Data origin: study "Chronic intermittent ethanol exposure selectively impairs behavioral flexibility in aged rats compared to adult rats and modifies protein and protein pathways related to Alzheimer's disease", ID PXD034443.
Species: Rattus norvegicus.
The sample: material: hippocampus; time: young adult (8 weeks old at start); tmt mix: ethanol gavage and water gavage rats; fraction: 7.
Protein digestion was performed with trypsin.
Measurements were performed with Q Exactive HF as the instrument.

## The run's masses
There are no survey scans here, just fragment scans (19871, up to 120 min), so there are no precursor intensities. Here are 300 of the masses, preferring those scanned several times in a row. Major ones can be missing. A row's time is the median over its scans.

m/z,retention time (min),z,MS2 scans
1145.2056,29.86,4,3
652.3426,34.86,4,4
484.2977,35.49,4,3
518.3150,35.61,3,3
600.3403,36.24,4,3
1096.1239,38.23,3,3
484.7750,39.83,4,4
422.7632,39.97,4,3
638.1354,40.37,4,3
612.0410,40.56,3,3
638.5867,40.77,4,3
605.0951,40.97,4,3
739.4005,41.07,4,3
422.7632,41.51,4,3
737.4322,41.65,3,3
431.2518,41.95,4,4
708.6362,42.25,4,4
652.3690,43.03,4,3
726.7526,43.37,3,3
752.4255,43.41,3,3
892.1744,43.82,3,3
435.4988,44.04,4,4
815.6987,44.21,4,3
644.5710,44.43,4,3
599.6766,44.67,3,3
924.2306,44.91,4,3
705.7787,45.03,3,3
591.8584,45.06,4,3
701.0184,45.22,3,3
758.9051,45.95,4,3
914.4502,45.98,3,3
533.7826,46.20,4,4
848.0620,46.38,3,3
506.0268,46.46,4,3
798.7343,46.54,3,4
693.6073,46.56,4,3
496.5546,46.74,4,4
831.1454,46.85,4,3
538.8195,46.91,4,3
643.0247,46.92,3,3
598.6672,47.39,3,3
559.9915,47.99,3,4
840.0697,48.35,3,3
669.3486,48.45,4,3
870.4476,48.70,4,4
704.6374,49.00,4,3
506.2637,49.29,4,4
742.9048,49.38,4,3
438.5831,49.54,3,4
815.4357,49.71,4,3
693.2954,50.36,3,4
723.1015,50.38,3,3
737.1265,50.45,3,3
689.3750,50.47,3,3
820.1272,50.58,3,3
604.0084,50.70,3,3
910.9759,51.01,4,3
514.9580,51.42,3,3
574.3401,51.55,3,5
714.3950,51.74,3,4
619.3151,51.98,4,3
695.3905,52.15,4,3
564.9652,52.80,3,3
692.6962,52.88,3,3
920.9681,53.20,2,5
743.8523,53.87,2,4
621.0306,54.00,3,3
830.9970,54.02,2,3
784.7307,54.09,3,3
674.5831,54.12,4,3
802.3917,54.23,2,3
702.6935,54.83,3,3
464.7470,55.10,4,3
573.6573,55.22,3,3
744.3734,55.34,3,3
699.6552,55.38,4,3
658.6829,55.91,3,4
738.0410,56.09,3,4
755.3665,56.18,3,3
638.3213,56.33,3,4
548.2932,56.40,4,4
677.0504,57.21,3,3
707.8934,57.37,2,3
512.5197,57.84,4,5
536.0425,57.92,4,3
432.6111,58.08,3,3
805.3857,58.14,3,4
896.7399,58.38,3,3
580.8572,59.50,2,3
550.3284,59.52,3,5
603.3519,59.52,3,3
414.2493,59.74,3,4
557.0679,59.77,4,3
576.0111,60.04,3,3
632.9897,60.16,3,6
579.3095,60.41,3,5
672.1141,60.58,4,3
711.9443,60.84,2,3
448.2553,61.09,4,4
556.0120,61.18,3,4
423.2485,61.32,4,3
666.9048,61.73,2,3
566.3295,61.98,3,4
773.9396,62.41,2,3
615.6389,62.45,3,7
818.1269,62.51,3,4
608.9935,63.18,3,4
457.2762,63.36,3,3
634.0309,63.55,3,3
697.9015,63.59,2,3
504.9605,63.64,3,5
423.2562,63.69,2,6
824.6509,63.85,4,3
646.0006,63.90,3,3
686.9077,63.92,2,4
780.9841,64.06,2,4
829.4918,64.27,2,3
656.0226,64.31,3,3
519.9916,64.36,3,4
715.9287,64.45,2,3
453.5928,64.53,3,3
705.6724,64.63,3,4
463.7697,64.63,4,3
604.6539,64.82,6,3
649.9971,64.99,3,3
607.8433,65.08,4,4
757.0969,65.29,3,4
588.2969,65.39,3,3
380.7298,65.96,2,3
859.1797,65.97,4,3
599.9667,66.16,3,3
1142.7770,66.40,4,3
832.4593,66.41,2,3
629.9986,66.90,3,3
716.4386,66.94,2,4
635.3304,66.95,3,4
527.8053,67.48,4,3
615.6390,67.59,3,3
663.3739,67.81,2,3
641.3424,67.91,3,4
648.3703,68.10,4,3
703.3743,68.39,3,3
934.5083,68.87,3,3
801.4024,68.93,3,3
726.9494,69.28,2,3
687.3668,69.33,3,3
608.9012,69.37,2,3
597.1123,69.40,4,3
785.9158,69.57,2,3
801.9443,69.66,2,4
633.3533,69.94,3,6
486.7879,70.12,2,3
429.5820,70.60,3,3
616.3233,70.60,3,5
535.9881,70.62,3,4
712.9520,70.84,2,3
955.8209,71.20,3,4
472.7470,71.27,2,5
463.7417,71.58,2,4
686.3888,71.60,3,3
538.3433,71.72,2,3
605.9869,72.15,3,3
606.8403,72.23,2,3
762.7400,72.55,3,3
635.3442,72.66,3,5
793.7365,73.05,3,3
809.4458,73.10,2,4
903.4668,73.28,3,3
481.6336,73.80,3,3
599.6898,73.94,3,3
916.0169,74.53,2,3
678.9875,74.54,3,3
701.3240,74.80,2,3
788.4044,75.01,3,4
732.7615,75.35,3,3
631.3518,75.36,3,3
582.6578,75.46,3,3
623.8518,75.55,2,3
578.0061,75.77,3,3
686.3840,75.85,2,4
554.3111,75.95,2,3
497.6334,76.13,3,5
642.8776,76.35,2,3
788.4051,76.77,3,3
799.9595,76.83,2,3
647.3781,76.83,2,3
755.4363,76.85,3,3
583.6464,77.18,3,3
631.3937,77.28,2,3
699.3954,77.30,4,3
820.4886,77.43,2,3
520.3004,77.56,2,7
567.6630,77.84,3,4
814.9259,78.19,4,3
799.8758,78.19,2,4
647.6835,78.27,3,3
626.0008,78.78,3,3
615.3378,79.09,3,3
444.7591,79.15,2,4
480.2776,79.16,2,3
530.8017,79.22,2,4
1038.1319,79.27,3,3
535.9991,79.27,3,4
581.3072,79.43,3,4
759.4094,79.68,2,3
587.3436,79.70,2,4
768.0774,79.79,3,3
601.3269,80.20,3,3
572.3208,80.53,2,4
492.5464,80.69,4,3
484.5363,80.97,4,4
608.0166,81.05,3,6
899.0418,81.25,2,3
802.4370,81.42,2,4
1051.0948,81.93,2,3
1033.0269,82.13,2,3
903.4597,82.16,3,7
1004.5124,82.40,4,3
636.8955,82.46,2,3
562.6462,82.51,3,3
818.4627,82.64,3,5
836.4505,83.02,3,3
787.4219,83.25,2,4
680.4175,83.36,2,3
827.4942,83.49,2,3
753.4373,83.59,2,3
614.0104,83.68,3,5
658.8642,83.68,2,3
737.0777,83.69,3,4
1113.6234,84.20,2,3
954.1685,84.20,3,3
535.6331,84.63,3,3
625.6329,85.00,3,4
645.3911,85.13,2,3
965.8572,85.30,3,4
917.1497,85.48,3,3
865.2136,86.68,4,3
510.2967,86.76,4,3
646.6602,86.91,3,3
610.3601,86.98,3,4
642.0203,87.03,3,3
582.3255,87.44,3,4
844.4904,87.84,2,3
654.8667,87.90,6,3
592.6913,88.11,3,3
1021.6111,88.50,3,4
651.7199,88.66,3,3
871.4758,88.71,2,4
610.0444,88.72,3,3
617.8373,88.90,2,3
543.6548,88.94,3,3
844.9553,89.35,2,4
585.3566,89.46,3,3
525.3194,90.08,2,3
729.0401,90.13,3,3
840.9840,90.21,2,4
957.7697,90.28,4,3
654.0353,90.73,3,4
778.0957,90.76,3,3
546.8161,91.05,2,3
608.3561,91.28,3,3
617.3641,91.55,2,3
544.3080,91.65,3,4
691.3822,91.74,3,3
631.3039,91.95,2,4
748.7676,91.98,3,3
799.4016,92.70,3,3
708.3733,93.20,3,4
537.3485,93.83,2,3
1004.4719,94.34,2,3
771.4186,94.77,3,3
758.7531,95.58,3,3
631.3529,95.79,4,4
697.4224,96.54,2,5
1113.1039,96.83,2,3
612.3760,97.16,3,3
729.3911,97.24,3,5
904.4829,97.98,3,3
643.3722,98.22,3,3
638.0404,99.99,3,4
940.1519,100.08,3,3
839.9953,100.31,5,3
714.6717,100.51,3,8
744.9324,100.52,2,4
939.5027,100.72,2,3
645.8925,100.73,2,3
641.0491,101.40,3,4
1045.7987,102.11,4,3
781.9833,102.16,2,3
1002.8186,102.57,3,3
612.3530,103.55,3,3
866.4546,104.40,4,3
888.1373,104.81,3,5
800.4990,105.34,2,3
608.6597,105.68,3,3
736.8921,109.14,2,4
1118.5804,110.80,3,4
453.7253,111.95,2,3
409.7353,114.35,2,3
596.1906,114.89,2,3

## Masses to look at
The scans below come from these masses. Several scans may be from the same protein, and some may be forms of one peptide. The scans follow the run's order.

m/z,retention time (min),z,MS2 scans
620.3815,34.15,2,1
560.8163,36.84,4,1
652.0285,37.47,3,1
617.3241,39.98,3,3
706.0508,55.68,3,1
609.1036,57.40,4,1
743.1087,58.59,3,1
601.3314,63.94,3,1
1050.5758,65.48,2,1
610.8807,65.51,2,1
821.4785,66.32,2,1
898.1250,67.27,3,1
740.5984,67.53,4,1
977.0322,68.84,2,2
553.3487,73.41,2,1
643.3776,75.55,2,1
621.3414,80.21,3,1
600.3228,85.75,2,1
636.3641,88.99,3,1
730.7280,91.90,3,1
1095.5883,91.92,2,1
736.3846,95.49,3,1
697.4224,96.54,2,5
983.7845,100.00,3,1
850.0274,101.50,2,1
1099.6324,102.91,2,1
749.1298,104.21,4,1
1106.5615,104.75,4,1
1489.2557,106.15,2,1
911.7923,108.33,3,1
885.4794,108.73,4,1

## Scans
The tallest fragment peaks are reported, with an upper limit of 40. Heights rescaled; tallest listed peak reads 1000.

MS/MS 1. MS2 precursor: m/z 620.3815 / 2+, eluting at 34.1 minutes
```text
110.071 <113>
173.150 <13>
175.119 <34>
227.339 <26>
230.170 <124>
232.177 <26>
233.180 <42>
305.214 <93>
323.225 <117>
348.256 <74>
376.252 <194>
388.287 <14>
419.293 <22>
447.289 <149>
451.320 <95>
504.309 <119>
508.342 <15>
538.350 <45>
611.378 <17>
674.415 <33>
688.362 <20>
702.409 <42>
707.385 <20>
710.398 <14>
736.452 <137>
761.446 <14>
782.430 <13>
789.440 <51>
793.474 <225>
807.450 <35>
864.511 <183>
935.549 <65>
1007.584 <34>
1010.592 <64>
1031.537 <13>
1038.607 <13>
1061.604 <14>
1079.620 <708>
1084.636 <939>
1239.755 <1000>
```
Leading candidate: [TMTpro]-AAGPTSK[TMTpro] (almost certain, 99%)
Marked peaks: {"y_1": 451.320, "y_2": 538.350, "y_4": 736.452, "y_5": 793.474, "y_6": 864.511, "b_1": 376.252, "b_2": 447.289, "b_3": 504.309, "b_5": 702.409, "b_6": 789.440, "a_1": 348.256, "a_2": 419.293, "a_5": 674.415, "a_6": 761.446, "parent-H2O^2": 611.378, "parent": 1239.755, "intact tag": 305.214}

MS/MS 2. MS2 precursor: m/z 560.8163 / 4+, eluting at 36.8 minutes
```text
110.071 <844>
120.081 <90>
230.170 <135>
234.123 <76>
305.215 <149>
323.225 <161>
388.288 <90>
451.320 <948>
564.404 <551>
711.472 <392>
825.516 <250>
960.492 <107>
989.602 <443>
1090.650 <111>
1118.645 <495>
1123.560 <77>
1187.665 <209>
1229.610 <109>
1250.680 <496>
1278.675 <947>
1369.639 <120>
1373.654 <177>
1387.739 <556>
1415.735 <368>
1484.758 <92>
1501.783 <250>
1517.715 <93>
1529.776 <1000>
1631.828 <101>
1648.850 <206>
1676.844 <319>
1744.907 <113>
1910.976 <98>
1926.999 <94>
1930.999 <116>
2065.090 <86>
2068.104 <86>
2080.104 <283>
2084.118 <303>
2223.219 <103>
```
Leading candidate: [TMTpro]-HK[TMTpro]DEC[Carbamidomethyl]HNFIK[TMTpro] (almost certain, 99%)
Marked peaks: {"y_1": 451.320, "y_2": 564.404, "y_3": 711.472, "y_4": 825.516, "b_3": 989.602, "b_4": 1118.645, "b_5": 1278.675, "b_6": 1415.735, "b_7": 1529.776, "b_8": 1676.844, "a_4": 1090.650, "a_5": 1250.680, "a_6": 1387.739, "a_7": 1501.783, "a_8": 1648.850, "Imm-H": 110.071, "Imm-F": 120.081, "intact tag": 305.215}

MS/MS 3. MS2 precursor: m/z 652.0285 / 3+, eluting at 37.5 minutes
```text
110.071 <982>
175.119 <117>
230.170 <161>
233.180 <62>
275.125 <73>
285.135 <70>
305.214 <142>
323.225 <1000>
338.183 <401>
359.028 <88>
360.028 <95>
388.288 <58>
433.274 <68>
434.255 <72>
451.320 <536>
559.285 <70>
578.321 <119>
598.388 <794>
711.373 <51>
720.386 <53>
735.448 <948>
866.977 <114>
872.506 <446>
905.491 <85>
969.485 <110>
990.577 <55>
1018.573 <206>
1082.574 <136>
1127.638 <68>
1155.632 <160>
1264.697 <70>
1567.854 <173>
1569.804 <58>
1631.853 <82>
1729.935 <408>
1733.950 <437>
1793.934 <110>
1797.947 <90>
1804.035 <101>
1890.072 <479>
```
Leading candidate: [TMTpro]-TSM[Oxidation]ESLIHHFK[TMTpro] (almost certain, 99%)
Marked peaks: {"y_1": 451.320, "y_2": 598.388, "y_3": 735.448, "y_4": 872.506, "b_6": 969.485, "b_7": 1082.574, "b_6-CH4SO": 905.491, "b_7-CH4SO": 1018.573, "b_8-CH4SO": 1155.632, "int(HH)": 275.125, "int(HF)": 285.135, "Imm-H": 110.071, "intact tag": 305.214}

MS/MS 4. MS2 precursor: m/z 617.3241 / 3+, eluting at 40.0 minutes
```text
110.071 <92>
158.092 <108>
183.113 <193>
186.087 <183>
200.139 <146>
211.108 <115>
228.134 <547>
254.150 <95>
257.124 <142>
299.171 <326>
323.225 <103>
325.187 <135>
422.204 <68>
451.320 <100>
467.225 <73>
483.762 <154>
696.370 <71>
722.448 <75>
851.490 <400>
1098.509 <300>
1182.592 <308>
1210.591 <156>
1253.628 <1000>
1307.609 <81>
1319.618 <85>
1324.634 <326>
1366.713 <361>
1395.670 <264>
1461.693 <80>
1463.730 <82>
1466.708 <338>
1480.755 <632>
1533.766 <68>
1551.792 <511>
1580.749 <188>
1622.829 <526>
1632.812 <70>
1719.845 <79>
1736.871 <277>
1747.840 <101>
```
Leading candidate: INAANIATDDERDK[TMTpro] (almost certain, 99%)
Marked peaks: {"y_1": 451.320, "y_3": 722.448, "y_4": 851.490, "y_5^2": 483.762, "y_7": 1182.592, "y_8": 1253.628, "y_9": 1366.713, "y_10": 1480.755, "y_11": 1551.792, "y_12": 1622.829, "y_13": 1736.871, "b_2": 228.134, "b_3": 299.171, "y_10-NH3": 1463.730, "y_13-NH3": 1719.845, "b_2-NH3": 211.108, "b_5-NH3": 467.225, "a_2": 200.139, "int(NA-CO)": 158.092, "int(NA)": 186.087, "int(NAA)": 257.124}

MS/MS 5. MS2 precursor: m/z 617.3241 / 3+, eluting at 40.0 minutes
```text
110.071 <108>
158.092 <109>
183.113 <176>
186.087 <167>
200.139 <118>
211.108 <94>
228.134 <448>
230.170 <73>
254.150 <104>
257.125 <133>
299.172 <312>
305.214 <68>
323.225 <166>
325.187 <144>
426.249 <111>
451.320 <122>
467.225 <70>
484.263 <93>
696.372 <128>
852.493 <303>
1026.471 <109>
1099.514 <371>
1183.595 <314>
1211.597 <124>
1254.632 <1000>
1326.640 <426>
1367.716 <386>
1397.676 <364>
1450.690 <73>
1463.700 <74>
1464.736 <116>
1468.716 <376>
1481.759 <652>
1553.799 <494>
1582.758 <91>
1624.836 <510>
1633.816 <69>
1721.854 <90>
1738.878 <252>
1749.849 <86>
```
Same precursor as scan 4 and at about the same time. The peaks in common include scan 4's b_2, b_3 and y_1.
Leading candidate: INAANIATDDERDK[TMTpro] (more likely than not, 80%)
Marked peaks: {"y_1": 451.320, "y_4^2": 426.249, "b_2": 228.134, "b_3": 299.172, "b_2-NH3": 211.108, "b_5-NH3": 467.225, "a_2": 200.139, "intact tag": 305.214}

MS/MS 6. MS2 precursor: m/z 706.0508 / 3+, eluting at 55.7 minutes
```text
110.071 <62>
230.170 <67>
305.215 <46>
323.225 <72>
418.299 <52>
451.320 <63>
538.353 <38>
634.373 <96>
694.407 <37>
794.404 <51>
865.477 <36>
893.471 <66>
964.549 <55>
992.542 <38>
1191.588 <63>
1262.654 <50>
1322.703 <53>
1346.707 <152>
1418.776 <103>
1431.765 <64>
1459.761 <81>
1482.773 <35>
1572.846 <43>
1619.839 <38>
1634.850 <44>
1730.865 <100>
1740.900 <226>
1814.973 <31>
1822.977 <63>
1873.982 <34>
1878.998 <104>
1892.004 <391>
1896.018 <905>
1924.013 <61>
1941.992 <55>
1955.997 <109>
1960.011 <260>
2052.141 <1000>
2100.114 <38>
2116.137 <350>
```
Leading candidate: [TMTpro]-LTDC[Carbamidomethyl]VVM[Oxidation]RDPASK[TMTpro] (highly likely, 90%)
Marked peaks: {"y_1": 451.320, "y_2": 538.353, "y_10": 1482.773, "b_1": 418.299, "b_3": 634.373, "b_4": 794.404, "b_5": 893.471, "b_6": 992.542, "y_10-CH4SO": 1418.776, "y_12-CH4SO": 1634.850, "b_9-CH4SO": 1346.707, "a_5": 865.477, "a_6": 964.549, "parent": 2116.137, "intact tag": 305.215}

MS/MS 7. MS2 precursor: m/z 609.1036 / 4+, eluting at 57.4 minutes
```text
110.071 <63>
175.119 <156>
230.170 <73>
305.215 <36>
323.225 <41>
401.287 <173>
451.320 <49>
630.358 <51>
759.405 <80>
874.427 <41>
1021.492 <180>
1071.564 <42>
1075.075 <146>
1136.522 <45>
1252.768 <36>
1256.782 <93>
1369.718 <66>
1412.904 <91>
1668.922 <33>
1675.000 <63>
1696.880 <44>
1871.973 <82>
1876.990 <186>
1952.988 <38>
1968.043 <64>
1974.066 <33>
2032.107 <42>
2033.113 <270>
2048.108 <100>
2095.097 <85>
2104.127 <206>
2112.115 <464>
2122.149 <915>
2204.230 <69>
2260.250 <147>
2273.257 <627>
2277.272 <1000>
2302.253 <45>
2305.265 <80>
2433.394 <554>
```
Leading candidate: [TMTpro]-K[TMTpro]K[TMTpro]QDFDENDILR (almost certain, 99%)
Marked peaks: {"y_1": 175.119, "y_3": 401.287, "y_5": 630.358, "y_6": 759.405, "y_7": 874.427, "y_8": 1021.492, "y_9": 1136.522, "y_11": 1696.880, "b_4": 1412.904, "b_6": 1675.000, "b_9": 2033.113, "parent": 2433.394, "intact tag": 305.215}

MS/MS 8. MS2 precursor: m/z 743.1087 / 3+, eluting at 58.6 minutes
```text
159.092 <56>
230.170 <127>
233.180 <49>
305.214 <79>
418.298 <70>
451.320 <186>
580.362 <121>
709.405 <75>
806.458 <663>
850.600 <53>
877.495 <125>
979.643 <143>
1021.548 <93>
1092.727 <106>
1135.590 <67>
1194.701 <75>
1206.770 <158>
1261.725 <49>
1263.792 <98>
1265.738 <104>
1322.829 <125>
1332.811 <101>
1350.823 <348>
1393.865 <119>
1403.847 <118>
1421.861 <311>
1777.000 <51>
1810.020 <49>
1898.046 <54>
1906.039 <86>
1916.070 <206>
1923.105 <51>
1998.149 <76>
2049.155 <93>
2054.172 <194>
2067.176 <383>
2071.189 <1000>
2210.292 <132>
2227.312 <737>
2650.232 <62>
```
Leading candidate: [TMTpro]-LK[TMTpro]ELNGSAPEEK[TMTpro] (almost certain, 99%)
Marked peaks: {"y_1": 451.320, "y_2": 580.362, "y_3": 709.405, "y_4": 806.458, "y_5": 877.495, "y_7": 1021.548, "y_8": 1135.590, "y_11": 1810.020, "b_1": 418.298, "b_2": 850.600, "b_3": 979.643, "b_4": 1092.727, "b_5": 1206.770, "b_6": 1263.792, "b_7": 1350.823, "b_8": 1421.861, "b_11": 1777.000, "b_7-H2O": 1332.811, "b_8-H2O": 1403.847, "a_7": 1322.829, "a_8": 1393.865, "parent": 2227.312, "intact tag": 305.214}

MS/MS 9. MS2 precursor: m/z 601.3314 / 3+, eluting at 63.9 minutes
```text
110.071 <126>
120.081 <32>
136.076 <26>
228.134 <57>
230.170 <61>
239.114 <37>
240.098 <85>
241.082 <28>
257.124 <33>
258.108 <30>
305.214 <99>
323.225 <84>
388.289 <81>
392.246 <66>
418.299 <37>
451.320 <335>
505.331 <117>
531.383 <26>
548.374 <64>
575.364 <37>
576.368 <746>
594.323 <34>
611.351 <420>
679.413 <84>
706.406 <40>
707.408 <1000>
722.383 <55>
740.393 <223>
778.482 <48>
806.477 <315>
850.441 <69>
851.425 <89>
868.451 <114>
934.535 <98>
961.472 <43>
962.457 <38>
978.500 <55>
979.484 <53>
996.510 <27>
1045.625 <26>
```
Leading candidate: [TMTpro]-SLAMVQQEC[Carbamidomethyl]K[TMTpro] (almost certain, 99%)
Marked peaks: {"y_1": 451.320, "y_2": 611.351, "y_3": 740.393, "y_4": 868.451, "y_5": 996.510, "b_1": 392.246, "b_2": 505.331, "b_3": 576.368, "b_4": 707.408, "b_5": 806.477, "b_6": 934.535, "y_2-NH3": 594.323, "y_3-H2O": 722.383, "y_4-H2O": 850.441, "y_4-NH3": 851.425, "y_5-H2O": 978.500, "y_5-NH3": 979.484, "a_3": 548.374, "a_4": 679.413, "a_5": 778.482, "int(VQ)": 228.134, "int(QE-H2O)": 240.098, "int(QQ)": 257.124, "int(QE)": 258.108, "intact tag": 305.214}

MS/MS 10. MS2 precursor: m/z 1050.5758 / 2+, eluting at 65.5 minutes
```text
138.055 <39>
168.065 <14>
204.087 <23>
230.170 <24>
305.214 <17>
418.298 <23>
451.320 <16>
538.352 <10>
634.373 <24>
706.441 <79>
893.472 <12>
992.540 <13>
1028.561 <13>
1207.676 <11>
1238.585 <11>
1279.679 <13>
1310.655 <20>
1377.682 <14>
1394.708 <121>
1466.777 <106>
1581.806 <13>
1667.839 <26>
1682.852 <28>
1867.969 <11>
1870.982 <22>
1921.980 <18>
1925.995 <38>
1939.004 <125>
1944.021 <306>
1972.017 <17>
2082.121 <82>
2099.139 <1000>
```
Relative to scan 6, this peptide measures about 15.99 Da lighter. Recurring here: that scan's b_1, b_3, b_5, b_6, y_1 and y_2. Shifted by that mass: that scan's y_10 to 1466.777.
Leading candidate: [TMTpro]-LTDC[Carbamidomethyl]VVMRDPASK[TMTpro] (almost certain, 99%)
Marked peaks: {"y_1": 451.320, "y_2": 538.352, "y_4": 706.441, "y_8": 1207.676, "y_10": 1466.777, "y_11": 1581.806, "y_12": 1682.852, "b_1": 418.298, "b_3": 634.373, "b_5": 893.472, "b_6": 992.540, "b_8": 1279.679, "b_9": 1394.708, "b_9-NH3": 1377.682, "intact tag": 305.214}

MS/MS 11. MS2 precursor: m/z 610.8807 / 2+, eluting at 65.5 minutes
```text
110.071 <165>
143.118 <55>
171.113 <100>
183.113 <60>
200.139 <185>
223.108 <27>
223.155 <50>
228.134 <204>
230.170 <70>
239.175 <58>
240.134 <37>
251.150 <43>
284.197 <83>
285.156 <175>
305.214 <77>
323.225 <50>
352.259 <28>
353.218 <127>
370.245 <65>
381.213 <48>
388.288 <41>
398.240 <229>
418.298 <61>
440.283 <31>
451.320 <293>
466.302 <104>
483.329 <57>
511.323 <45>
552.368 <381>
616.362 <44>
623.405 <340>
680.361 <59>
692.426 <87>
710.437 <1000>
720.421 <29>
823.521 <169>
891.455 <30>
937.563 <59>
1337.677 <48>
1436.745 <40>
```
Leading candidate: LGLNISATK[TMTpro] (almost certain, 99%)
Marked peaks: {"y_1": 451.320, "y_2": 552.368, "y_3": 623.405, "y_4": 710.437, "y_5": 823.521, "y_6": 937.563, "b_2": 171.113, "b_3": 284.197, "b_4": 398.240, "b_5": 511.323, "y_4-H2O": 692.426, "b_4-NH3": 381.213, "a_2": 143.118, "a_4": 370.245, "a_5": 483.329, "int(LN-CO)": 200.139, "int(LN)": 228.134, "int(GLN)": 285.156, "intact tag": 305.214}

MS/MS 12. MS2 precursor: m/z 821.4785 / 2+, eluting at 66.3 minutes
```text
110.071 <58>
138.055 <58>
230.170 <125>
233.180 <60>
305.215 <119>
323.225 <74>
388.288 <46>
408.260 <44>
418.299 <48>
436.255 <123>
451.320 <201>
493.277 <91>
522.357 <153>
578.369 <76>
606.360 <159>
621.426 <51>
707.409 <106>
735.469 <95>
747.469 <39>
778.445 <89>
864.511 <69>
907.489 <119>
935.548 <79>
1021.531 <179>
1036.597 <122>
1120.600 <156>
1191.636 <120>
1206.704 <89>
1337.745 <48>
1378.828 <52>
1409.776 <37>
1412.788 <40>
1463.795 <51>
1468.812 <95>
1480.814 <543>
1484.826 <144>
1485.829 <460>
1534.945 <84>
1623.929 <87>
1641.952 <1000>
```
Leading candidate: [TMTpro]-IQAMSEVQK[TMTpro] (about even, 60%)
Marked peaks: {"y_1": 451.320, "b_1": 418.299, "b_8": 1191.636, "parent": 1641.952, "intact tag": 305.215}

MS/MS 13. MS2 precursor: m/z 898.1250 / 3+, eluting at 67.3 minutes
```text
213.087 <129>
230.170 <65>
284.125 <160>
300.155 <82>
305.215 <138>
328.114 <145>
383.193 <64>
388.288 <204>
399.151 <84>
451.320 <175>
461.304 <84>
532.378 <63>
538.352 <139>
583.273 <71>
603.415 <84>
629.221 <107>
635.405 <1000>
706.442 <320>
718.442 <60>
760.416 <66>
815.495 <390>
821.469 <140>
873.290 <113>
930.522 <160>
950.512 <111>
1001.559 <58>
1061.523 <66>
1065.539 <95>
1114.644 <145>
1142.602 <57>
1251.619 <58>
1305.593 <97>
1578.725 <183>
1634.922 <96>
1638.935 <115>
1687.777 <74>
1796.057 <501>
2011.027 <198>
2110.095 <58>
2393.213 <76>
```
Leading candidate: IADPDAVK[TMTpro]PDDWDEDAPSK[TMTpro] (almost certain, 99%)
Marked peaks: {"y_1": 451.320, "y_2": 538.352, "y_3": 635.405, "y_4": 706.442, "y_5": 821.469, "y_6": 950.512, "y_7": 1065.539, "y_8": 1251.619, "y_11": 1578.725, "y_12": 2011.027, "y_13": 2110.095, "y_16": 2393.213, "b_3": 300.155, "b_6": 583.273, "b_8": 1114.644, "int(DP)": 213.087, "int(ADP)": 284.125, "int(DPD)": 328.114, "int(PDAV)": 383.193, "int(ADPD)": 399.151, "int(VK[TMTpro])": 532.378, "int(AVK[TMTpro])": 603.415, "int(PDDWD)": 629.221, "int(DAVK[TMTpro])": 718.442, "int(K[TMTpro]PDD)": 760.416, "int(PDAVK[TMTpro])": 815.495, "intact tag": 305.215}

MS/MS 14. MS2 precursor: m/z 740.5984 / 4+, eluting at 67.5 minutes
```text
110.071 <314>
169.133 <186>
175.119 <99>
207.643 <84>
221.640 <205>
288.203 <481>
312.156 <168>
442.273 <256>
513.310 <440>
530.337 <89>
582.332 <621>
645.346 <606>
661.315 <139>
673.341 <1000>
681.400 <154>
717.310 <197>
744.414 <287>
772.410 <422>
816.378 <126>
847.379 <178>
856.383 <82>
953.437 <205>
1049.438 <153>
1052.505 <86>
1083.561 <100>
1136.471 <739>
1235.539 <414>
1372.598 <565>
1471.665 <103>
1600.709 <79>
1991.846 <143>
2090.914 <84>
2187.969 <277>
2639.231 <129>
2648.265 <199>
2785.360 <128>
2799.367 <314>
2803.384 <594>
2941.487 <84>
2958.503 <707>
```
Leading candidate: [TMTpro]-HAC[Carbamidomethyl]VPVDFEEVHVSSN[Deamidated]ADEEDIR (almost certain, 98%)
Marked peaks: {"y_1": 175.119, "y_2": 288.203, "y_5": 661.315, "y_7": 847.379, "y_9": 1049.438, "y_10": 1136.471, "y_11": 1235.539, "y_12": 1372.598, "y_13": 1471.665, "y_14": 1600.709, "y_17": 1991.846, "y_18": 2090.914, "y_19": 2187.969, "b_1": 442.273, "b_1^2": 221.640, "b_2": 513.310, "b_3": 673.341, "b_4": 772.410, "b_7": 1083.561, "a_3": 645.346, "a_4": 744.414, "int(PVD)": 312.156, "int(PVDFEE)": 717.310, "Imm-H": 110.071}

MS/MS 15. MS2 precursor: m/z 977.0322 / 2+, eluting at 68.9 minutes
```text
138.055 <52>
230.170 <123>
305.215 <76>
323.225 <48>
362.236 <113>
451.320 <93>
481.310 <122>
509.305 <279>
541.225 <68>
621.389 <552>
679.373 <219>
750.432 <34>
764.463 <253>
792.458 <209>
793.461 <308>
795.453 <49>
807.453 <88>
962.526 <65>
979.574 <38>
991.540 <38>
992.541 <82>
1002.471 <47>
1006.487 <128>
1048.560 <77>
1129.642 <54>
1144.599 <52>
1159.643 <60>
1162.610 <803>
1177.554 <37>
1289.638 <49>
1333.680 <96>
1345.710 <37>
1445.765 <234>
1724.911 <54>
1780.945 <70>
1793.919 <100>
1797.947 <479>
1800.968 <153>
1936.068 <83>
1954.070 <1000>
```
Leading candidate: [TMTpro]-GFP[Oxidation]GLP[Oxidation]GPSGEP[Oxidation]GK[TMTpro] (more likely than not, 75%)
Marked peaks: {"y_1": 451.320, "y_3": 621.389, "y_4": 750.432, "y_5": 807.453, "y_7": 991.540, "y_8": 1048.560, "b_1": 362.236, "b_2": 509.305, "b_4": 679.373, "b_5": 792.458, "b_7": 962.526, "a_2": 481.310, "a_5": 764.463, "int(P[Oxidation]GPSGE)": 541.225, "intact tag": 305.215}

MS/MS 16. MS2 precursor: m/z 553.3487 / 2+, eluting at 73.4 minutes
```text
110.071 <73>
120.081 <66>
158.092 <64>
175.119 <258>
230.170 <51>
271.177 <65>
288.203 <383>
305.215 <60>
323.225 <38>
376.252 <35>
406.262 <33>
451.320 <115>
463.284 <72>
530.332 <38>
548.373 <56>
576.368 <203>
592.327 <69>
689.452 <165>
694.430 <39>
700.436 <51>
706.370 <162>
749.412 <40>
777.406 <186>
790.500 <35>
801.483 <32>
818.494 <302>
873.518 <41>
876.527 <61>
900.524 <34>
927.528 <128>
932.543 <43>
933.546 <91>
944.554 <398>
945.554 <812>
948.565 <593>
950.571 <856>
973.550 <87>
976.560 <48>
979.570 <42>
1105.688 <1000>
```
Leading candidate: [TMTpro]-TGLLELR (almost certain, 99%)
Marked peaks: {"y_1": 175.119, "y_2": 288.203, "y_4": 530.332, "y_6": 700.436, "b_1": 406.262, "b_2": 463.284, "b_3": 576.368, "b_4": 689.452, "b_5": 818.494, "y_1-NH3": 158.092, "y_2-NH3": 271.177, "a_3": 548.373, "a_5": 790.500, "parent": 1105.688, "intact tag": 305.215}

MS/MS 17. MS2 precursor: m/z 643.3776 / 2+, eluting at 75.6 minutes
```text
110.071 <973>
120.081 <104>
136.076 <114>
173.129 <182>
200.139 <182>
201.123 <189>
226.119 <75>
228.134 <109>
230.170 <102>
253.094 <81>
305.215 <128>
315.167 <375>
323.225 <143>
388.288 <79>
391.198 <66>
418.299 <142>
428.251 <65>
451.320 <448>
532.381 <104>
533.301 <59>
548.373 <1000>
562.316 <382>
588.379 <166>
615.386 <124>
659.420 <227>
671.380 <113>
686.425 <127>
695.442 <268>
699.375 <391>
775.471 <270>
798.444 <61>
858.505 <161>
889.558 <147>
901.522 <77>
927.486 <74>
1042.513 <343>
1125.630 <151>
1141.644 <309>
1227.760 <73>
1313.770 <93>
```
Leading candidate: TVNIYFPK[TMTpro] (almost certain, 99%)
Marked peaks: {"y_1": 451.320, "y_2": 548.373, "y_3": 695.442, "y_4": 858.505, "b_2": 201.123, "b_3": 315.167, "b_4": 428.251, "a_2": 173.129, "int(NIY)": 391.198, "Imm-F": 120.081, "Imm-Y": 136.076, "intact tag": 305.215}

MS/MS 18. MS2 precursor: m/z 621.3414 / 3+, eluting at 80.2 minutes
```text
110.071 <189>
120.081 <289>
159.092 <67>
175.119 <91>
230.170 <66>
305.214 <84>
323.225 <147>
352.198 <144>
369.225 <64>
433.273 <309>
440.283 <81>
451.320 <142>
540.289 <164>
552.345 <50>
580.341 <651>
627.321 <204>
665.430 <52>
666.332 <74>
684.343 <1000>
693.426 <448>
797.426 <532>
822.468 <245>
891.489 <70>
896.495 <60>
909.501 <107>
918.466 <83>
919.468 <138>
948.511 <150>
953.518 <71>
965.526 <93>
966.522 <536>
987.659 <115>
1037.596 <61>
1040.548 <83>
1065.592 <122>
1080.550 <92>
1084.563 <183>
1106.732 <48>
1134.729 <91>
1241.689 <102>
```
Leading candidate: [TMTpro]-QFLESGVLGSGGGPPR (almost certain, 99%)
Marked peaks: {"y_1": 175.119, "y_3": 369.225, "y_6": 540.289, "y_7": 627.321, "y_8": 684.343, "y_9": 797.426, "y_10": 896.495, "y_11": 953.518, "y_12": 1040.548, "b_1": 433.273, "b_2": 580.341, "b_3": 693.426, "b_4": 822.468, "b_5": 909.501, "b_6": 966.522, "b_7": 1065.592, "y_3-NH3": 352.198, "y_8-H2O": 666.332, "b_5-H2O": 891.489, "b_6-H2O": 948.511, "a_2": 552.345, "a_3": 665.430, "a_7": 1037.596, "Imm-F": 120.081, "intact tag": 305.214}

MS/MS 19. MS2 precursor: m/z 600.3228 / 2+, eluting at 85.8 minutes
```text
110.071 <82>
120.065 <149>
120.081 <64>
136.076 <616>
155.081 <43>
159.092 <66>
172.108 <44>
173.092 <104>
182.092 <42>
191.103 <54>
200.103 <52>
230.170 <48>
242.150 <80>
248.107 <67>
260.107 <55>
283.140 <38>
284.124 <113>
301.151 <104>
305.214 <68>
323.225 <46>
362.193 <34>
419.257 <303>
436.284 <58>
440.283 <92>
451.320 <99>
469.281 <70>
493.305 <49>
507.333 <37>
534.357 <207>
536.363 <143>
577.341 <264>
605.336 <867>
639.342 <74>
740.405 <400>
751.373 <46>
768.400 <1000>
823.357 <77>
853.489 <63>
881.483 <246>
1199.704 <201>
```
Leading candidate: [TMTpro]-NWYIQAT (almost certain, 99%)
Marked peaks: {"y_1": 120.065, "y_2": 191.103, "b_1": 419.257, "b_2": 605.336, "b_3": 768.400, "b_4": 881.483, "y_2-H2O": 173.092, "y_3-H2O": 301.151, "b_3-NH3": 751.373, "a_2": 577.341, "a_3": 740.405, "a_4": 853.489, "int(QA-CO)": 172.108, "int(QA)": 200.103, "int(IQ)": 242.150, "Imm-Y": 136.076, "Imm-W": 159.092, "intact tag": 305.214}

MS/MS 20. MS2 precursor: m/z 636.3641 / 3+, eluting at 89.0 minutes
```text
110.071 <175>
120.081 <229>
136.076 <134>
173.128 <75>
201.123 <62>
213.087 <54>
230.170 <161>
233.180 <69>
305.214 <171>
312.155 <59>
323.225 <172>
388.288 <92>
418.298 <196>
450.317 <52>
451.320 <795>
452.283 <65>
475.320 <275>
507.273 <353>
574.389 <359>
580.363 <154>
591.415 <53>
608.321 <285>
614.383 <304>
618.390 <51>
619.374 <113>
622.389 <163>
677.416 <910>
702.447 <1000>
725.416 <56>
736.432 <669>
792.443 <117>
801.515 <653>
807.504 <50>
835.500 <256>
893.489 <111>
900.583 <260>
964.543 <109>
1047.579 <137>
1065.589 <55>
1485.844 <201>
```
Leading candidate: [TMTpro]-IGFNVETVEYK[TMTpro] (almost certain, 99%)
Marked peaks: {"y_1": 451.320, "y_2": 614.383, "b_1": 418.298, "b_2": 475.320, "b_3": 622.389, "b_4": 736.432, "b_5": 835.500, "b_6": 964.543, "b_7": 1065.589, "y_3-H2O": 725.416, "b_7-H2O": 1047.579, "a_5": 807.504, "Imm-F": 120.081, "Imm-Y": 136.076, "intact tag": 305.214}

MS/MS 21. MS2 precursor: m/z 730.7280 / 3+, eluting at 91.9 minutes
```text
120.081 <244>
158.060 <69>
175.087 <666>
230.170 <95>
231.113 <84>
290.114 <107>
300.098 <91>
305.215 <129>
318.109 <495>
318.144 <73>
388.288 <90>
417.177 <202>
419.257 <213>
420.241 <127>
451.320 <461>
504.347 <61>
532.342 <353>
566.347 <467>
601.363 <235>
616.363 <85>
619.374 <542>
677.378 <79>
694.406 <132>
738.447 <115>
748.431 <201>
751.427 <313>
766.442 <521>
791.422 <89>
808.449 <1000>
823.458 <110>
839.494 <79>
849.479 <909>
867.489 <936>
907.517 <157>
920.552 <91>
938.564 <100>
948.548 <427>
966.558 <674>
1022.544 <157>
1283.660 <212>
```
Leading candidate: [TMTpro]-NISFTVW[Oxidation]DVGGQDK[TMTpro] (highly likely, 90%)
Marked peaks: {"y_1": 451.320, "y_2": 566.347, "y_3": 694.406, "y_4": 751.427, "y_5": 808.449, "y_6": 907.517, "y_7": 1022.544, "b_1": 419.257, "b_2": 532.342, "b_3": 619.374, "b_4": 766.442, "b_5": 867.489, "b_6": 966.558, "b_8": 1283.660, "y_3-NH3": 677.378, "y_5-NH3": 791.422, "b_3-H2O": 601.363, "b_4-H2O": 748.431, "b_5-H2O": 849.479, "b_6-H2O": 948.548, "a_2": 504.347, "a_4": 738.447, "a_5": 839.494, "a_6": 938.564, "int(W[Oxidation]D-CO)": 290.114, "int(W[Oxidation]D)": 318.109, "int(VW[Oxidation]D)": 417.177, "Imm-F": 120.081, "intact tag": 305.215}

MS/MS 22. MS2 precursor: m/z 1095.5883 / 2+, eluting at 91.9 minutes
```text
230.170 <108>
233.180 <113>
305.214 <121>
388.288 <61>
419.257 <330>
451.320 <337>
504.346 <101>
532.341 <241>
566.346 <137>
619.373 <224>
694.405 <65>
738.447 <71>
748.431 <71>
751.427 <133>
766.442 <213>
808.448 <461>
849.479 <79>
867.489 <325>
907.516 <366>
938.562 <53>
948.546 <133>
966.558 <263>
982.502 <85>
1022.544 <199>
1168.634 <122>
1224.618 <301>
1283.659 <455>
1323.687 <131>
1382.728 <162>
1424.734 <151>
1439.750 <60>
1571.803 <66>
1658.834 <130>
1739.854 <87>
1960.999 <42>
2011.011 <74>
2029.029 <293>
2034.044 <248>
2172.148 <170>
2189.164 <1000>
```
The same neutral mass as scan 21, in a different charge state and at about the same time. The peaks in common include scan 21's b_8, y_1, y_2, y_3, y_4, y_5, y_6 and y_7.
Leading candidate: [TMTpro]-NISFTVW[Oxidation]DVGGQDK[TMTpro] (highly likely, 90%)
Marked peaks: {"y_1": 451.320, "y_2": 566.346, "y_3": 694.405, "y_4": 751.427, "y_5": 808.448, "y_6": 907.516, "y_7": 1022.544, "y_8": 1224.618, "y_9": 1323.687, "y_10": 1424.734, "y_11": 1571.803, "y_12": 1658.834, "b_1": 419.257, "b_2": 532.341, "b_3": 619.373, "b_4": 766.442, "b_5": 867.489, "b_6": 966.558, "b_7": 1168.634, "b_8": 1283.659, "b_9": 1382.728, "b_10": 1439.750, "b_13": 1739.854, "b_4-H2O": 748.431, "b_5-H2O": 849.479, "b_6-H2O": 948.546, "a_2": 504.346, "a_4": 738.447, "a_6": 938.562, "intact tag": 305.214}

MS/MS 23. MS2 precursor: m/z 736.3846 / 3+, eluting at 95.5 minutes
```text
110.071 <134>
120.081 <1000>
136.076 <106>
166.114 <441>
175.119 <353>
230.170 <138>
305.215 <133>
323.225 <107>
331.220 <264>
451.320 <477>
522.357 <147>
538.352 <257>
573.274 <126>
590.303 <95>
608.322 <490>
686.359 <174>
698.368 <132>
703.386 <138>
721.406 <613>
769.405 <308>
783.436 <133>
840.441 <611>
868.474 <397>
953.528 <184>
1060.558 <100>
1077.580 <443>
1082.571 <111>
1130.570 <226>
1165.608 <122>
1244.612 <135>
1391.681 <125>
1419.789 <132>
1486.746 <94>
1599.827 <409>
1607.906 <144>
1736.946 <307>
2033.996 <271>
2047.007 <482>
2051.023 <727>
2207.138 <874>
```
Leading candidate: [TMTpro]-TSDIFFDNFIISGDRR (almost certain, 99%)
Marked peaks: {"y_1": 175.119, "y_2": 331.220, "y_2^2": 166.114, "y_5": 590.303, "y_6": 703.386, "y_9": 1077.580, "y_12": 1486.746, "y_13": 1599.827, "b_3": 608.322, "b_4": 721.406, "b_5": 868.474, "b_7": 1130.570, "b_8": 1244.612, "b_9": 1391.681, "y_5-NH3": 573.274, "y_6-NH3": 686.359, "y_9-NH3": 1060.558, "parent": 2207.138, "Imm-F": 120.081, "intact tag": 305.215}

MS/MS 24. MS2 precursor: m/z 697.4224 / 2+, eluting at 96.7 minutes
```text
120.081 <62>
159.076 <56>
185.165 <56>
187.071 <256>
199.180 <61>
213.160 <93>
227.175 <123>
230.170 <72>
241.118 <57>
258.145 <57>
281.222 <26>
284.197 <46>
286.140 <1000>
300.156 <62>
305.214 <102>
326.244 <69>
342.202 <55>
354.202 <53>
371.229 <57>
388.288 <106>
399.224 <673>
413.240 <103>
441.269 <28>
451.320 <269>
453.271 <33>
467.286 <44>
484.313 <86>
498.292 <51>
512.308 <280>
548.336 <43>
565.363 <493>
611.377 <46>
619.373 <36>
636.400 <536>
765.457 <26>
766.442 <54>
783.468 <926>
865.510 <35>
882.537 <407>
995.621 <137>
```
Leading candidate: DAVLLVFANK[TMTpro] (almost certain, 99%)
Marked peaks: {"y_1": 451.320, "y_2": 565.363, "y_3": 636.400, "y_4": 783.468, "y_5": 882.537, "y_6": 995.621, "b_2": 187.071, "b_3": 286.140, "b_4": 399.224, "b_5": 512.308, "b_6": 611.377, "y_2-NH3": 548.336, "y_3-NH3": 619.373, "y_4-H2O": 765.457, "y_4-NH3": 766.442, "y_5-NH3": 865.510, "a_2": 159.076, "a_3": 258.145, "a_4": 371.229, "a_5": 484.313, "int(VL-CO)": 185.165, "int(LL-CO)": 199.180, "int(VL)": 213.160, "int(LL)": 227.175, "int(AVL)": 284.197, "int(VLL)": 326.244, "Imm-F": 120.081, "intact tag": 305.214}

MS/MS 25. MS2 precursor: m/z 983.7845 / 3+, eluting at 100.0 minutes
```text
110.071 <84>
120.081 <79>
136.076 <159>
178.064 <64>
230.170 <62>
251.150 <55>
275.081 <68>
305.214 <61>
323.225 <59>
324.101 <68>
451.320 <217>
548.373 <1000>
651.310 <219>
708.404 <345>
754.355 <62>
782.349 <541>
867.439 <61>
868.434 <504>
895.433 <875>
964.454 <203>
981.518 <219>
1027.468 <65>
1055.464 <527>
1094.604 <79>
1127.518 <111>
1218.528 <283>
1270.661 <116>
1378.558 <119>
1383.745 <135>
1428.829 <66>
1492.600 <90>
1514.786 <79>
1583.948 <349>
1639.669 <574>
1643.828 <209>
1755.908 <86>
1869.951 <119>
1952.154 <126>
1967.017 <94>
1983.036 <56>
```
Leading candidate: [TMTpro]-GC[Carbamidomethyl]EMIC[Carbamidomethyl]YC[Carbamidomethyl]NFSELLC[Carbamidomethyl]C[Carbamidomethyl]PK[TMTpro] (almost certain, 99%)
Marked peaks: {"y_1": 451.320, "y_2": 548.373, "y_3": 708.404, "y_4": 868.434, "y_5": 981.518, "y_6": 1094.604, "b_3": 651.310, "b_4": 782.349, "b_5": 895.433, "b_6": 1055.464, "b_7": 1218.528, "b_8": 1378.558, "b_9": 1492.600, "b_10": 1639.669, "a_4": 754.355, "a_5": 867.439, "a_6": 1027.468, "int(C[Carbamidomethyl]N)": 275.081, "int(C[Carbamidomethyl]Y)": 324.101, "Imm-F": 120.081, "Imm-Y": 136.076, "intact tag": 305.214}

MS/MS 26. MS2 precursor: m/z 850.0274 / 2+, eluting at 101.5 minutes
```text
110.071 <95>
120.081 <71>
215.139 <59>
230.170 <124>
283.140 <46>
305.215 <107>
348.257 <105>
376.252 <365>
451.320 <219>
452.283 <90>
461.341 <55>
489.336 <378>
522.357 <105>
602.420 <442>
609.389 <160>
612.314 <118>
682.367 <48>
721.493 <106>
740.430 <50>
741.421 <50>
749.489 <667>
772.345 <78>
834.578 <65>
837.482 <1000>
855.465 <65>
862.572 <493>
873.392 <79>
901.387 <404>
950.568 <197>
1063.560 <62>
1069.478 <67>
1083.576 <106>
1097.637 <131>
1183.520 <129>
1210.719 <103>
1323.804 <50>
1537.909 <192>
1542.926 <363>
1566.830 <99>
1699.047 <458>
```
Leading candidate: [TMTpro]-AILFLPMSAK[TMTpro] (almost certain, 99%)
Marked peaks: {"y_1": 451.320, "y_2": 522.357, "y_3": 609.389, "y_4": 740.430, "y_5": 837.482, "y_6": 950.568, "y_7": 1097.637, "y_8": 1210.719, "y_9": 1323.804, "b_1": 376.252, "b_2": 489.336, "b_3": 602.420, "b_4": 749.489, "b_5": 862.572, "a_1": 348.257, "a_2": 461.341, "a_4": 721.493, "a_5": 834.578, "parent": 1699.047, "Imm-F": 120.081, "intact tag": 305.215}

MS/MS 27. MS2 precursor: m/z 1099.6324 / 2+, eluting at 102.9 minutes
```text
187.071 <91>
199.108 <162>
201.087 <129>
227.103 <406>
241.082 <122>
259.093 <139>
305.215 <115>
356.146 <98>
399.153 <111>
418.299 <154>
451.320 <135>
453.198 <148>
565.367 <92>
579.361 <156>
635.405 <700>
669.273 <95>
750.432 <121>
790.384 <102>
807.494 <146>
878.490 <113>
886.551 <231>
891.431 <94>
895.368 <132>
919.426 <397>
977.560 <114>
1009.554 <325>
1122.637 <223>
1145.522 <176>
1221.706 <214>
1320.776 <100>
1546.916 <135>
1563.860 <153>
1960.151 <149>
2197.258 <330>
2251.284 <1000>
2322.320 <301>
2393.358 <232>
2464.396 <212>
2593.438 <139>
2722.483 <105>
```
Leading candidate: [TMTpro]-LFEISDIVVQDPSK[TMTpro] (almost certain, 99%)
Marked peaks: {"y_1": 451.320, "y_3": 635.405, "y_4": 750.432, "y_5": 878.490, "y_6": 977.560, "b_1": 418.299, "b_2": 565.367, "b_4": 807.494, "b_6": 1009.554, "b_7": 1122.637, "b_8": 1221.706, "b_9": 1320.776, "b_11": 1563.860, "intact tag": 305.215}

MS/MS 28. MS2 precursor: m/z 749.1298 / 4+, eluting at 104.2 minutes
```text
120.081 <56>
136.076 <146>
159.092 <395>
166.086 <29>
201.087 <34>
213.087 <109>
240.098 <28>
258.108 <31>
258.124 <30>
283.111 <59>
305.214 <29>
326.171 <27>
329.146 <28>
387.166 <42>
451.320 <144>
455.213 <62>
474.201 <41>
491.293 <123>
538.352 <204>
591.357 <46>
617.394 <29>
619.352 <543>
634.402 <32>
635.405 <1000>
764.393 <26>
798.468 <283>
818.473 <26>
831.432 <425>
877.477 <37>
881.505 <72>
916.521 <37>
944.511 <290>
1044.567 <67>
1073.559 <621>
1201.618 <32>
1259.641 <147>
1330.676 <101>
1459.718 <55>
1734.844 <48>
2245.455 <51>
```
Leading candidate: [TMTpro]-WQPDIEWAEQFSGAVM[Oxidation]YPSK[TMTpro] (almost certain, 99%)
Marked peaks: {"y_1": 451.320, "y_2": 538.352, "y_3": 635.405, "y_4": 798.468, "y_6": 1044.567, "b_1": 491.293, "b_2": 619.352, "b_4": 831.432, "b_5": 944.511, "b_6": 1073.559, "b_7": 1259.641, "b_8": 1330.676, "b_9": 1459.718, "b_11": 1734.844, "y_3-H2O": 617.394, "y_5-CH4SO": 881.505, "a_2": 591.357, "a_5": 916.521, "int(AE)": 201.087, "int(PD)": 213.087, "int(EQ-H2O)": 240.098, "int(EQ)": 258.108, "int(WA)": 258.124, "int(PDI)": 326.171, "int(AEQ)": 329.146, "int(EWA)": 387.166, "int(PDIE)": 455.213, "Imm-F": 120.081, "Imm-Y": 136.076, "Imm-W": 159.092, "intact tag": 305.214}

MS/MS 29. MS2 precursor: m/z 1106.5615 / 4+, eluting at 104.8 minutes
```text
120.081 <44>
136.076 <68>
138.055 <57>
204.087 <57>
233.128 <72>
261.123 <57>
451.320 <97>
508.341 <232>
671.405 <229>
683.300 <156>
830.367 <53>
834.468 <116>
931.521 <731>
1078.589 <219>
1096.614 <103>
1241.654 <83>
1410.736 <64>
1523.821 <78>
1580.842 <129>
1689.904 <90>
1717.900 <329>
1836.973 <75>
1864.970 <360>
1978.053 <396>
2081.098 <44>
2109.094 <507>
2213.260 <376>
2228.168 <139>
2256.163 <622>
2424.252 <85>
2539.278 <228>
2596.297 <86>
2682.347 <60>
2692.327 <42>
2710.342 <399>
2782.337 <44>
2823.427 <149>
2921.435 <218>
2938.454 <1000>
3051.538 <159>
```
Leading candidate: [TMTpro]-K[TMTpro]DEDAENLGHFIMFPAN[Deamidated]GNIDLMYFPYYGK[TMTpro] (highly likely, 90%); else [TMTpro]-K[TMTpro]DEDAENLGHFIMFPANGN[Deamidated]IDLMYFPYYGK[TMTpro] (less likely, 5%)
These differ only in where the modification sits.
Marked peaks for the first candidate: {"y_1": 451.320, "y_2": 508.341, "y_3": 671.405, "y_4": 834.468, "y_5": 931.521, "y_6": 1078.589, "y_7": 1241.654, "b_4": 1096.614, "b_7": 1410.736, "b_8": 1523.821, "b_9": 1580.842, "b_10": 1717.900, "b_11": 1864.970, "b_12": 1978.053, "b_13": 2109.094, "b_14": 2256.163, "b_16": 2424.252, "b_17": 2539.278, "b_18": 2596.297, "b_19": 2710.342, "b_20": 2823.427, "b_21": 2938.454, "b_22": 3051.538, "b_19-H2O": 2692.327, "b_21-NH3": 2921.435, "a_10": 1689.904, "a_11": 1836.973, "a_13": 2081.098, "a_14": 2228.168, "a_19": 2682.347, "int(PY-CO)": 233.128, "int(PY)": 261.123, "Imm-F": 120.081, "Imm-Y": 136.076}

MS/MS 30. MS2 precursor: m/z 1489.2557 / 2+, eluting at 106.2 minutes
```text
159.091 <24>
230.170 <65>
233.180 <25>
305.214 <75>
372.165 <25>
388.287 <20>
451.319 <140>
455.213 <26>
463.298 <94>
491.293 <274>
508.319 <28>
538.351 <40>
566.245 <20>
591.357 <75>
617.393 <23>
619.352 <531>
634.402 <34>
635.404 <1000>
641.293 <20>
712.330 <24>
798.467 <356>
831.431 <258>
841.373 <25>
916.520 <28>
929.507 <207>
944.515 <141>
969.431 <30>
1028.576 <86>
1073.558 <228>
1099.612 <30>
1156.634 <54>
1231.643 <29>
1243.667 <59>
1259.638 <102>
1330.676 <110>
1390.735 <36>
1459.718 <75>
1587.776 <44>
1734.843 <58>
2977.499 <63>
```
Against scan 28, this peptide measures about 15.99 Da lighter. Shared peaks include scan 28's b_7, b_8, b_9, b_11, y_1, y_2, y_3 and y_4. Moved by the same mass: scan 28's y_6 to 1028.576.
Leading candidate: [TMTpro]-WQPDIEWAEQFSGAVMYPSK[TMTpro] (almost certain, 99%)
Marked peaks: {"y_1": 451.319, "y_2": 538.351, "y_3": 635.404, "y_4": 798.467, "y_5": 929.507, "y_6": 1028.576, "y_7": 1099.612, "y_8": 1156.634, "y_9": 1243.667, "y_10": 1390.735, "b_1": 491.293, "b_2": 619.352, "b_4": 831.431, "b_5": 944.515, "b_6": 1073.558, "b_7": 1259.638, "b_8": 1330.676, "b_9": 1459.718, "b_10": 1587.776, "b_11": 1734.843, "y_3-H2O": 617.393, "a_1": 463.298, "a_2": 591.357, "a_5": 916.520, "a_7": 1231.643, "parent": 2977.499, "int(PDIE)": 455.213, "int(PDIEW)": 641.293, "int(PDIEWA)": 712.330, "Imm-W": 159.091, "intact tag": 305.214}

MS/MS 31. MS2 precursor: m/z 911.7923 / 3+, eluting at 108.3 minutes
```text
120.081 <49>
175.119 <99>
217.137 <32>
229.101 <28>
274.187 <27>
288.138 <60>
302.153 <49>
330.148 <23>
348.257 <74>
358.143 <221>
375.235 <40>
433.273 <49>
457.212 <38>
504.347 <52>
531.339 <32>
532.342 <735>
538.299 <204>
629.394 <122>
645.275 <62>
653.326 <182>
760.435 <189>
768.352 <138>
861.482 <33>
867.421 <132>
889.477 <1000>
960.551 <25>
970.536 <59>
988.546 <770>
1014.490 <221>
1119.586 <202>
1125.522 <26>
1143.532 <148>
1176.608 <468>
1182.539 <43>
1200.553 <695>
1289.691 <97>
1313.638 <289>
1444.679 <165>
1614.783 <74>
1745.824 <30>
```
Leading candidate: [TMTpro]-AGVPMEVMGLMLGEFVDDYTVR (almost certain, 99%)
Marked peaks: {"y_1": 175.119, "y_2": 274.187, "y_3": 375.235, "y_4": 538.299, "y_5": 653.326, "y_6": 768.352, "y_7": 867.421, "y_8": 1014.490, "y_9": 1143.532, "y_10": 1200.553, "y_11": 1313.638, "y_12": 1444.679, "y_14": 1614.783, "y_15": 1745.824, "b_2": 433.273, "b_3": 532.342, "b_4": 629.394, "b_5": 760.435, "b_6": 889.477, "b_7": 988.546, "b_8": 1119.586, "b_9": 1176.608, "b_10": 1289.691, "y_9-H2O": 1125.522, "y_10-H2O": 1182.539, "b_7-H2O": 970.536, "a_1": 348.257, "a_3": 504.347, "a_6": 861.482, "a_7": 960.551, "int(PM)": 229.101, "int(VMG)": 288.138, "int(MGL)": 302.153, "int(PME)": 358.143, "int(VPME)": 457.212, "int(PMEVMG)": 645.275, "Imm-F": 120.081}

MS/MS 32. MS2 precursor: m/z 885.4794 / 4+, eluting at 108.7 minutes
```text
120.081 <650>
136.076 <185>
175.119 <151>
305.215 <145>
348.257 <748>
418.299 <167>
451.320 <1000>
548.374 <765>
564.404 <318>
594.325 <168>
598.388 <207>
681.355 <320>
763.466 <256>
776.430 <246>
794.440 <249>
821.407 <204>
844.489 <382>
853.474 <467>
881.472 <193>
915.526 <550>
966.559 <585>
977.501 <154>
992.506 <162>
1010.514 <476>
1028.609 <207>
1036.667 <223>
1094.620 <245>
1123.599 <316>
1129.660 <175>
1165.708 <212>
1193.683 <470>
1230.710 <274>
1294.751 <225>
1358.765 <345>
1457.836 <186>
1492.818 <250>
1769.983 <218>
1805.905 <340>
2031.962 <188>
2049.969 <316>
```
Leading candidate: [TMTpro]-M[Oxidation]AASLSELSGSVAQTVTQVQTTLASVQELLR (highly likely, 90%)
Marked peaks: {"y_1": 175.119, "y_7": 844.489, "y_8": 915.526, "y_9": 1028.609, "y_10": 1129.660, "y_11": 1230.710, "y_12": 1358.765, "y_13": 1457.836, "b_3": 594.325, "b_4": 681.355, "b_5": 794.440, "b_6": 881.472, "b_7": 1010.514, "b_8": 1123.599, "b_5-H2O": 776.430, "b_7-H2O": 992.506, "a_6": 853.474, "intact tag": 305.215}

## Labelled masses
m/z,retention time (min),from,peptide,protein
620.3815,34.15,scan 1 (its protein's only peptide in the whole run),[TMTpro]-AAGPTSK[TMTpro],Ndufv3 (rests on one peptide)
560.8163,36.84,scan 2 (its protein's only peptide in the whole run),[TMTpro]-HK[TMTpro]DEC[Carbamidomethyl]HNFIK[TMTpro],Sema6d (rests on one peptide)
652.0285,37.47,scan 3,[TMTpro]-TSM[Oxidation]ESLIHHFK[TMTpro],Ndufs2
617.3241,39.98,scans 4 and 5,INAANIATDDERDK[TMTpro],Atp1b2
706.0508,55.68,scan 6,[TMTpro]-LTDC[Carbamidomethyl]VVM[Oxidation]RDPASK[TMTpro],Hnrnpa2b1
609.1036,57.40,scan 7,[TMTpro]-K[TMTpro]K[TMTpro]QDFDENDILR,Eif5b
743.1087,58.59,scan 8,[TMTpro]-LK[TMTpro]ELNGSAPEEK[TMTpro],Plaa
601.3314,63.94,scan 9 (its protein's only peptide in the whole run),[TMTpro]-SLAMVQQEC[Carbamidomethyl]K[TMTpro],Afm (rests on one peptide)
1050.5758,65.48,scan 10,[TMTpro]-LTDC[Carbamidomethyl]VVMRDPASK[TMTpro],Hnrnpa2b1
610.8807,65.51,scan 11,LGLNISATK[TMTpro],Farsb
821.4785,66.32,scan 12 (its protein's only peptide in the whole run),[TMTpro]-IQAMSEVQK[TMTpro] (uncertain),"Cbfa2t2, if the peptide is right (rests on one peptide)"
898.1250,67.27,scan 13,IADPDAVK[TMTpro]PDDWDEDAPSK[TMTpro],Canx
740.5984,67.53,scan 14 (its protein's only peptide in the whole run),[TMTpro]-HAC[Carbamidomethyl]VPVDFEEVHVSSN[Deamidated]ADEEDIR,Idh3g (rests on one peptide)
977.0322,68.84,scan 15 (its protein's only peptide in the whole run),[TMTpro]-GFP[Oxidation]GLP[Oxidation]GPSGEP[Oxidation]GK[TMTpro] (uncertain),"Col1a1 (or a close relative), if the peptide is right (rests on one peptide)"
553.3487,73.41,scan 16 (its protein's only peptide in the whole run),[TMTpro]-TGLLELR,Snta1 (rests on one peptide)
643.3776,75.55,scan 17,TVNIYFPK[TMTpro],Plaa
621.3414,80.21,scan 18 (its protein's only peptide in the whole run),[TMTpro]-QFLESGVLGSGGGPPR,Gpr162 (rests on one peptide)
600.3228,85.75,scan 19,[TMTpro]-NWYIQAT,Arf1 (or a close relative)
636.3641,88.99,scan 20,[TMTpro]-IGFNVETVEYK[TMTpro],Arf1 (or a close relative)
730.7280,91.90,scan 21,[TMTpro]-NISFTVW[Oxidation]DVGGQDK[TMTpro],Arf1 (or a close relative)
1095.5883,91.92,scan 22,[TMTpro]-NISFTVW[Oxidation]DVGGQDK[TMTpro],Arf1 (or a close relative)
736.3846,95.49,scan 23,[TMTpro]-TSDIFFDNFIISGDRR,Canx
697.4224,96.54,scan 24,DAVLLVFANK[TMTpro],Arf1 (or a close relative)
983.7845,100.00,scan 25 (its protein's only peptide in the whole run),[TMTpro]-GC[Carbamidomethyl]EMIC[Carbamidomethyl]YC[Carbamidomethyl]NFSELLC[Carbamidomethyl]C[Carbamidomethyl]PK[TMTpro],Scrg1 (rests on one peptide)
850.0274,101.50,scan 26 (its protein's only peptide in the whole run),[TMTpro]-AILFLPMSAK[TMTpro],Fgf2 (rests on one peptide)
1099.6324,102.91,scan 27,[TMTpro]-LFEISDIVVQDPSK[TMTpro],Farsb
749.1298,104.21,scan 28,[TMTpro]-WQPDIEWAEQFSGAVM[Oxidation]YPSK[TMTpro],Ndufs2
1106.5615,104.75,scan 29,[TMTpro]-K[TMTpro]DEDAENLGHFIMFPAN[Deamidated]GNIDLMYFPYYGK[TMTpro] (site uncertain),Atp1b2
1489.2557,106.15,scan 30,[TMTpro]-WQPDIEWAEQFSGAVMYPSK[TMTpro],Ndufs2
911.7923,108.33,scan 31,[TMTpro]-AGVPMEVMGLMLGEFVDDYTVR,Psmd14
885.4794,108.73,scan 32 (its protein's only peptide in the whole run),[TMTpro]-M[Oxidation]AASLSELSGSVAQTVTQVQTTLASVQELLR,Pex14 (rests on one peptide)

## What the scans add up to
- Scans 3, 28 and 30: 2 peptides of NADH dehydrogenase [ubiquinone] iron-sulfur protein 2, mitochondrial (Ndufs2, Q641Y2). These scans cover residues 37-56 and 373-383 of its 463 residues.
- Scans 4 and 29: 2 peptides of Sodium/potassium-transporting ATPase subunit beta-2 (Atp1b2, P13638). These scans cover residues 204-233 and 263-276 of its 290 residues. Scan 5 may belong here too.
- Scans 8 and 17: 2 peptides of Phospholipase A-2-activating protein (Plaa, P54319). These scans cover residues 530-537 and 555-566 of its 795 residues.
- Scans 11 and 27: 2 peptides of Phenylalanine--tRNA ligase beta subunit (Farsb, Q68FT7). These scans cover residues 427-435 and 474-487 of its 589 residues.
- Scans 13 and 23: 2 peptides of Calnexin (Canx, P35565). These scans cover residues 294-312 and 431-446 of its 591 residues.
- Scans 19, 20, 21, 22 and 24: 4 peptides of ADP-ribosylation factor 1 (Arf1, P84079). These scans cover residues 49-73, 118-127 and 152-158 of its 181 residues. Each could also come from a close relative.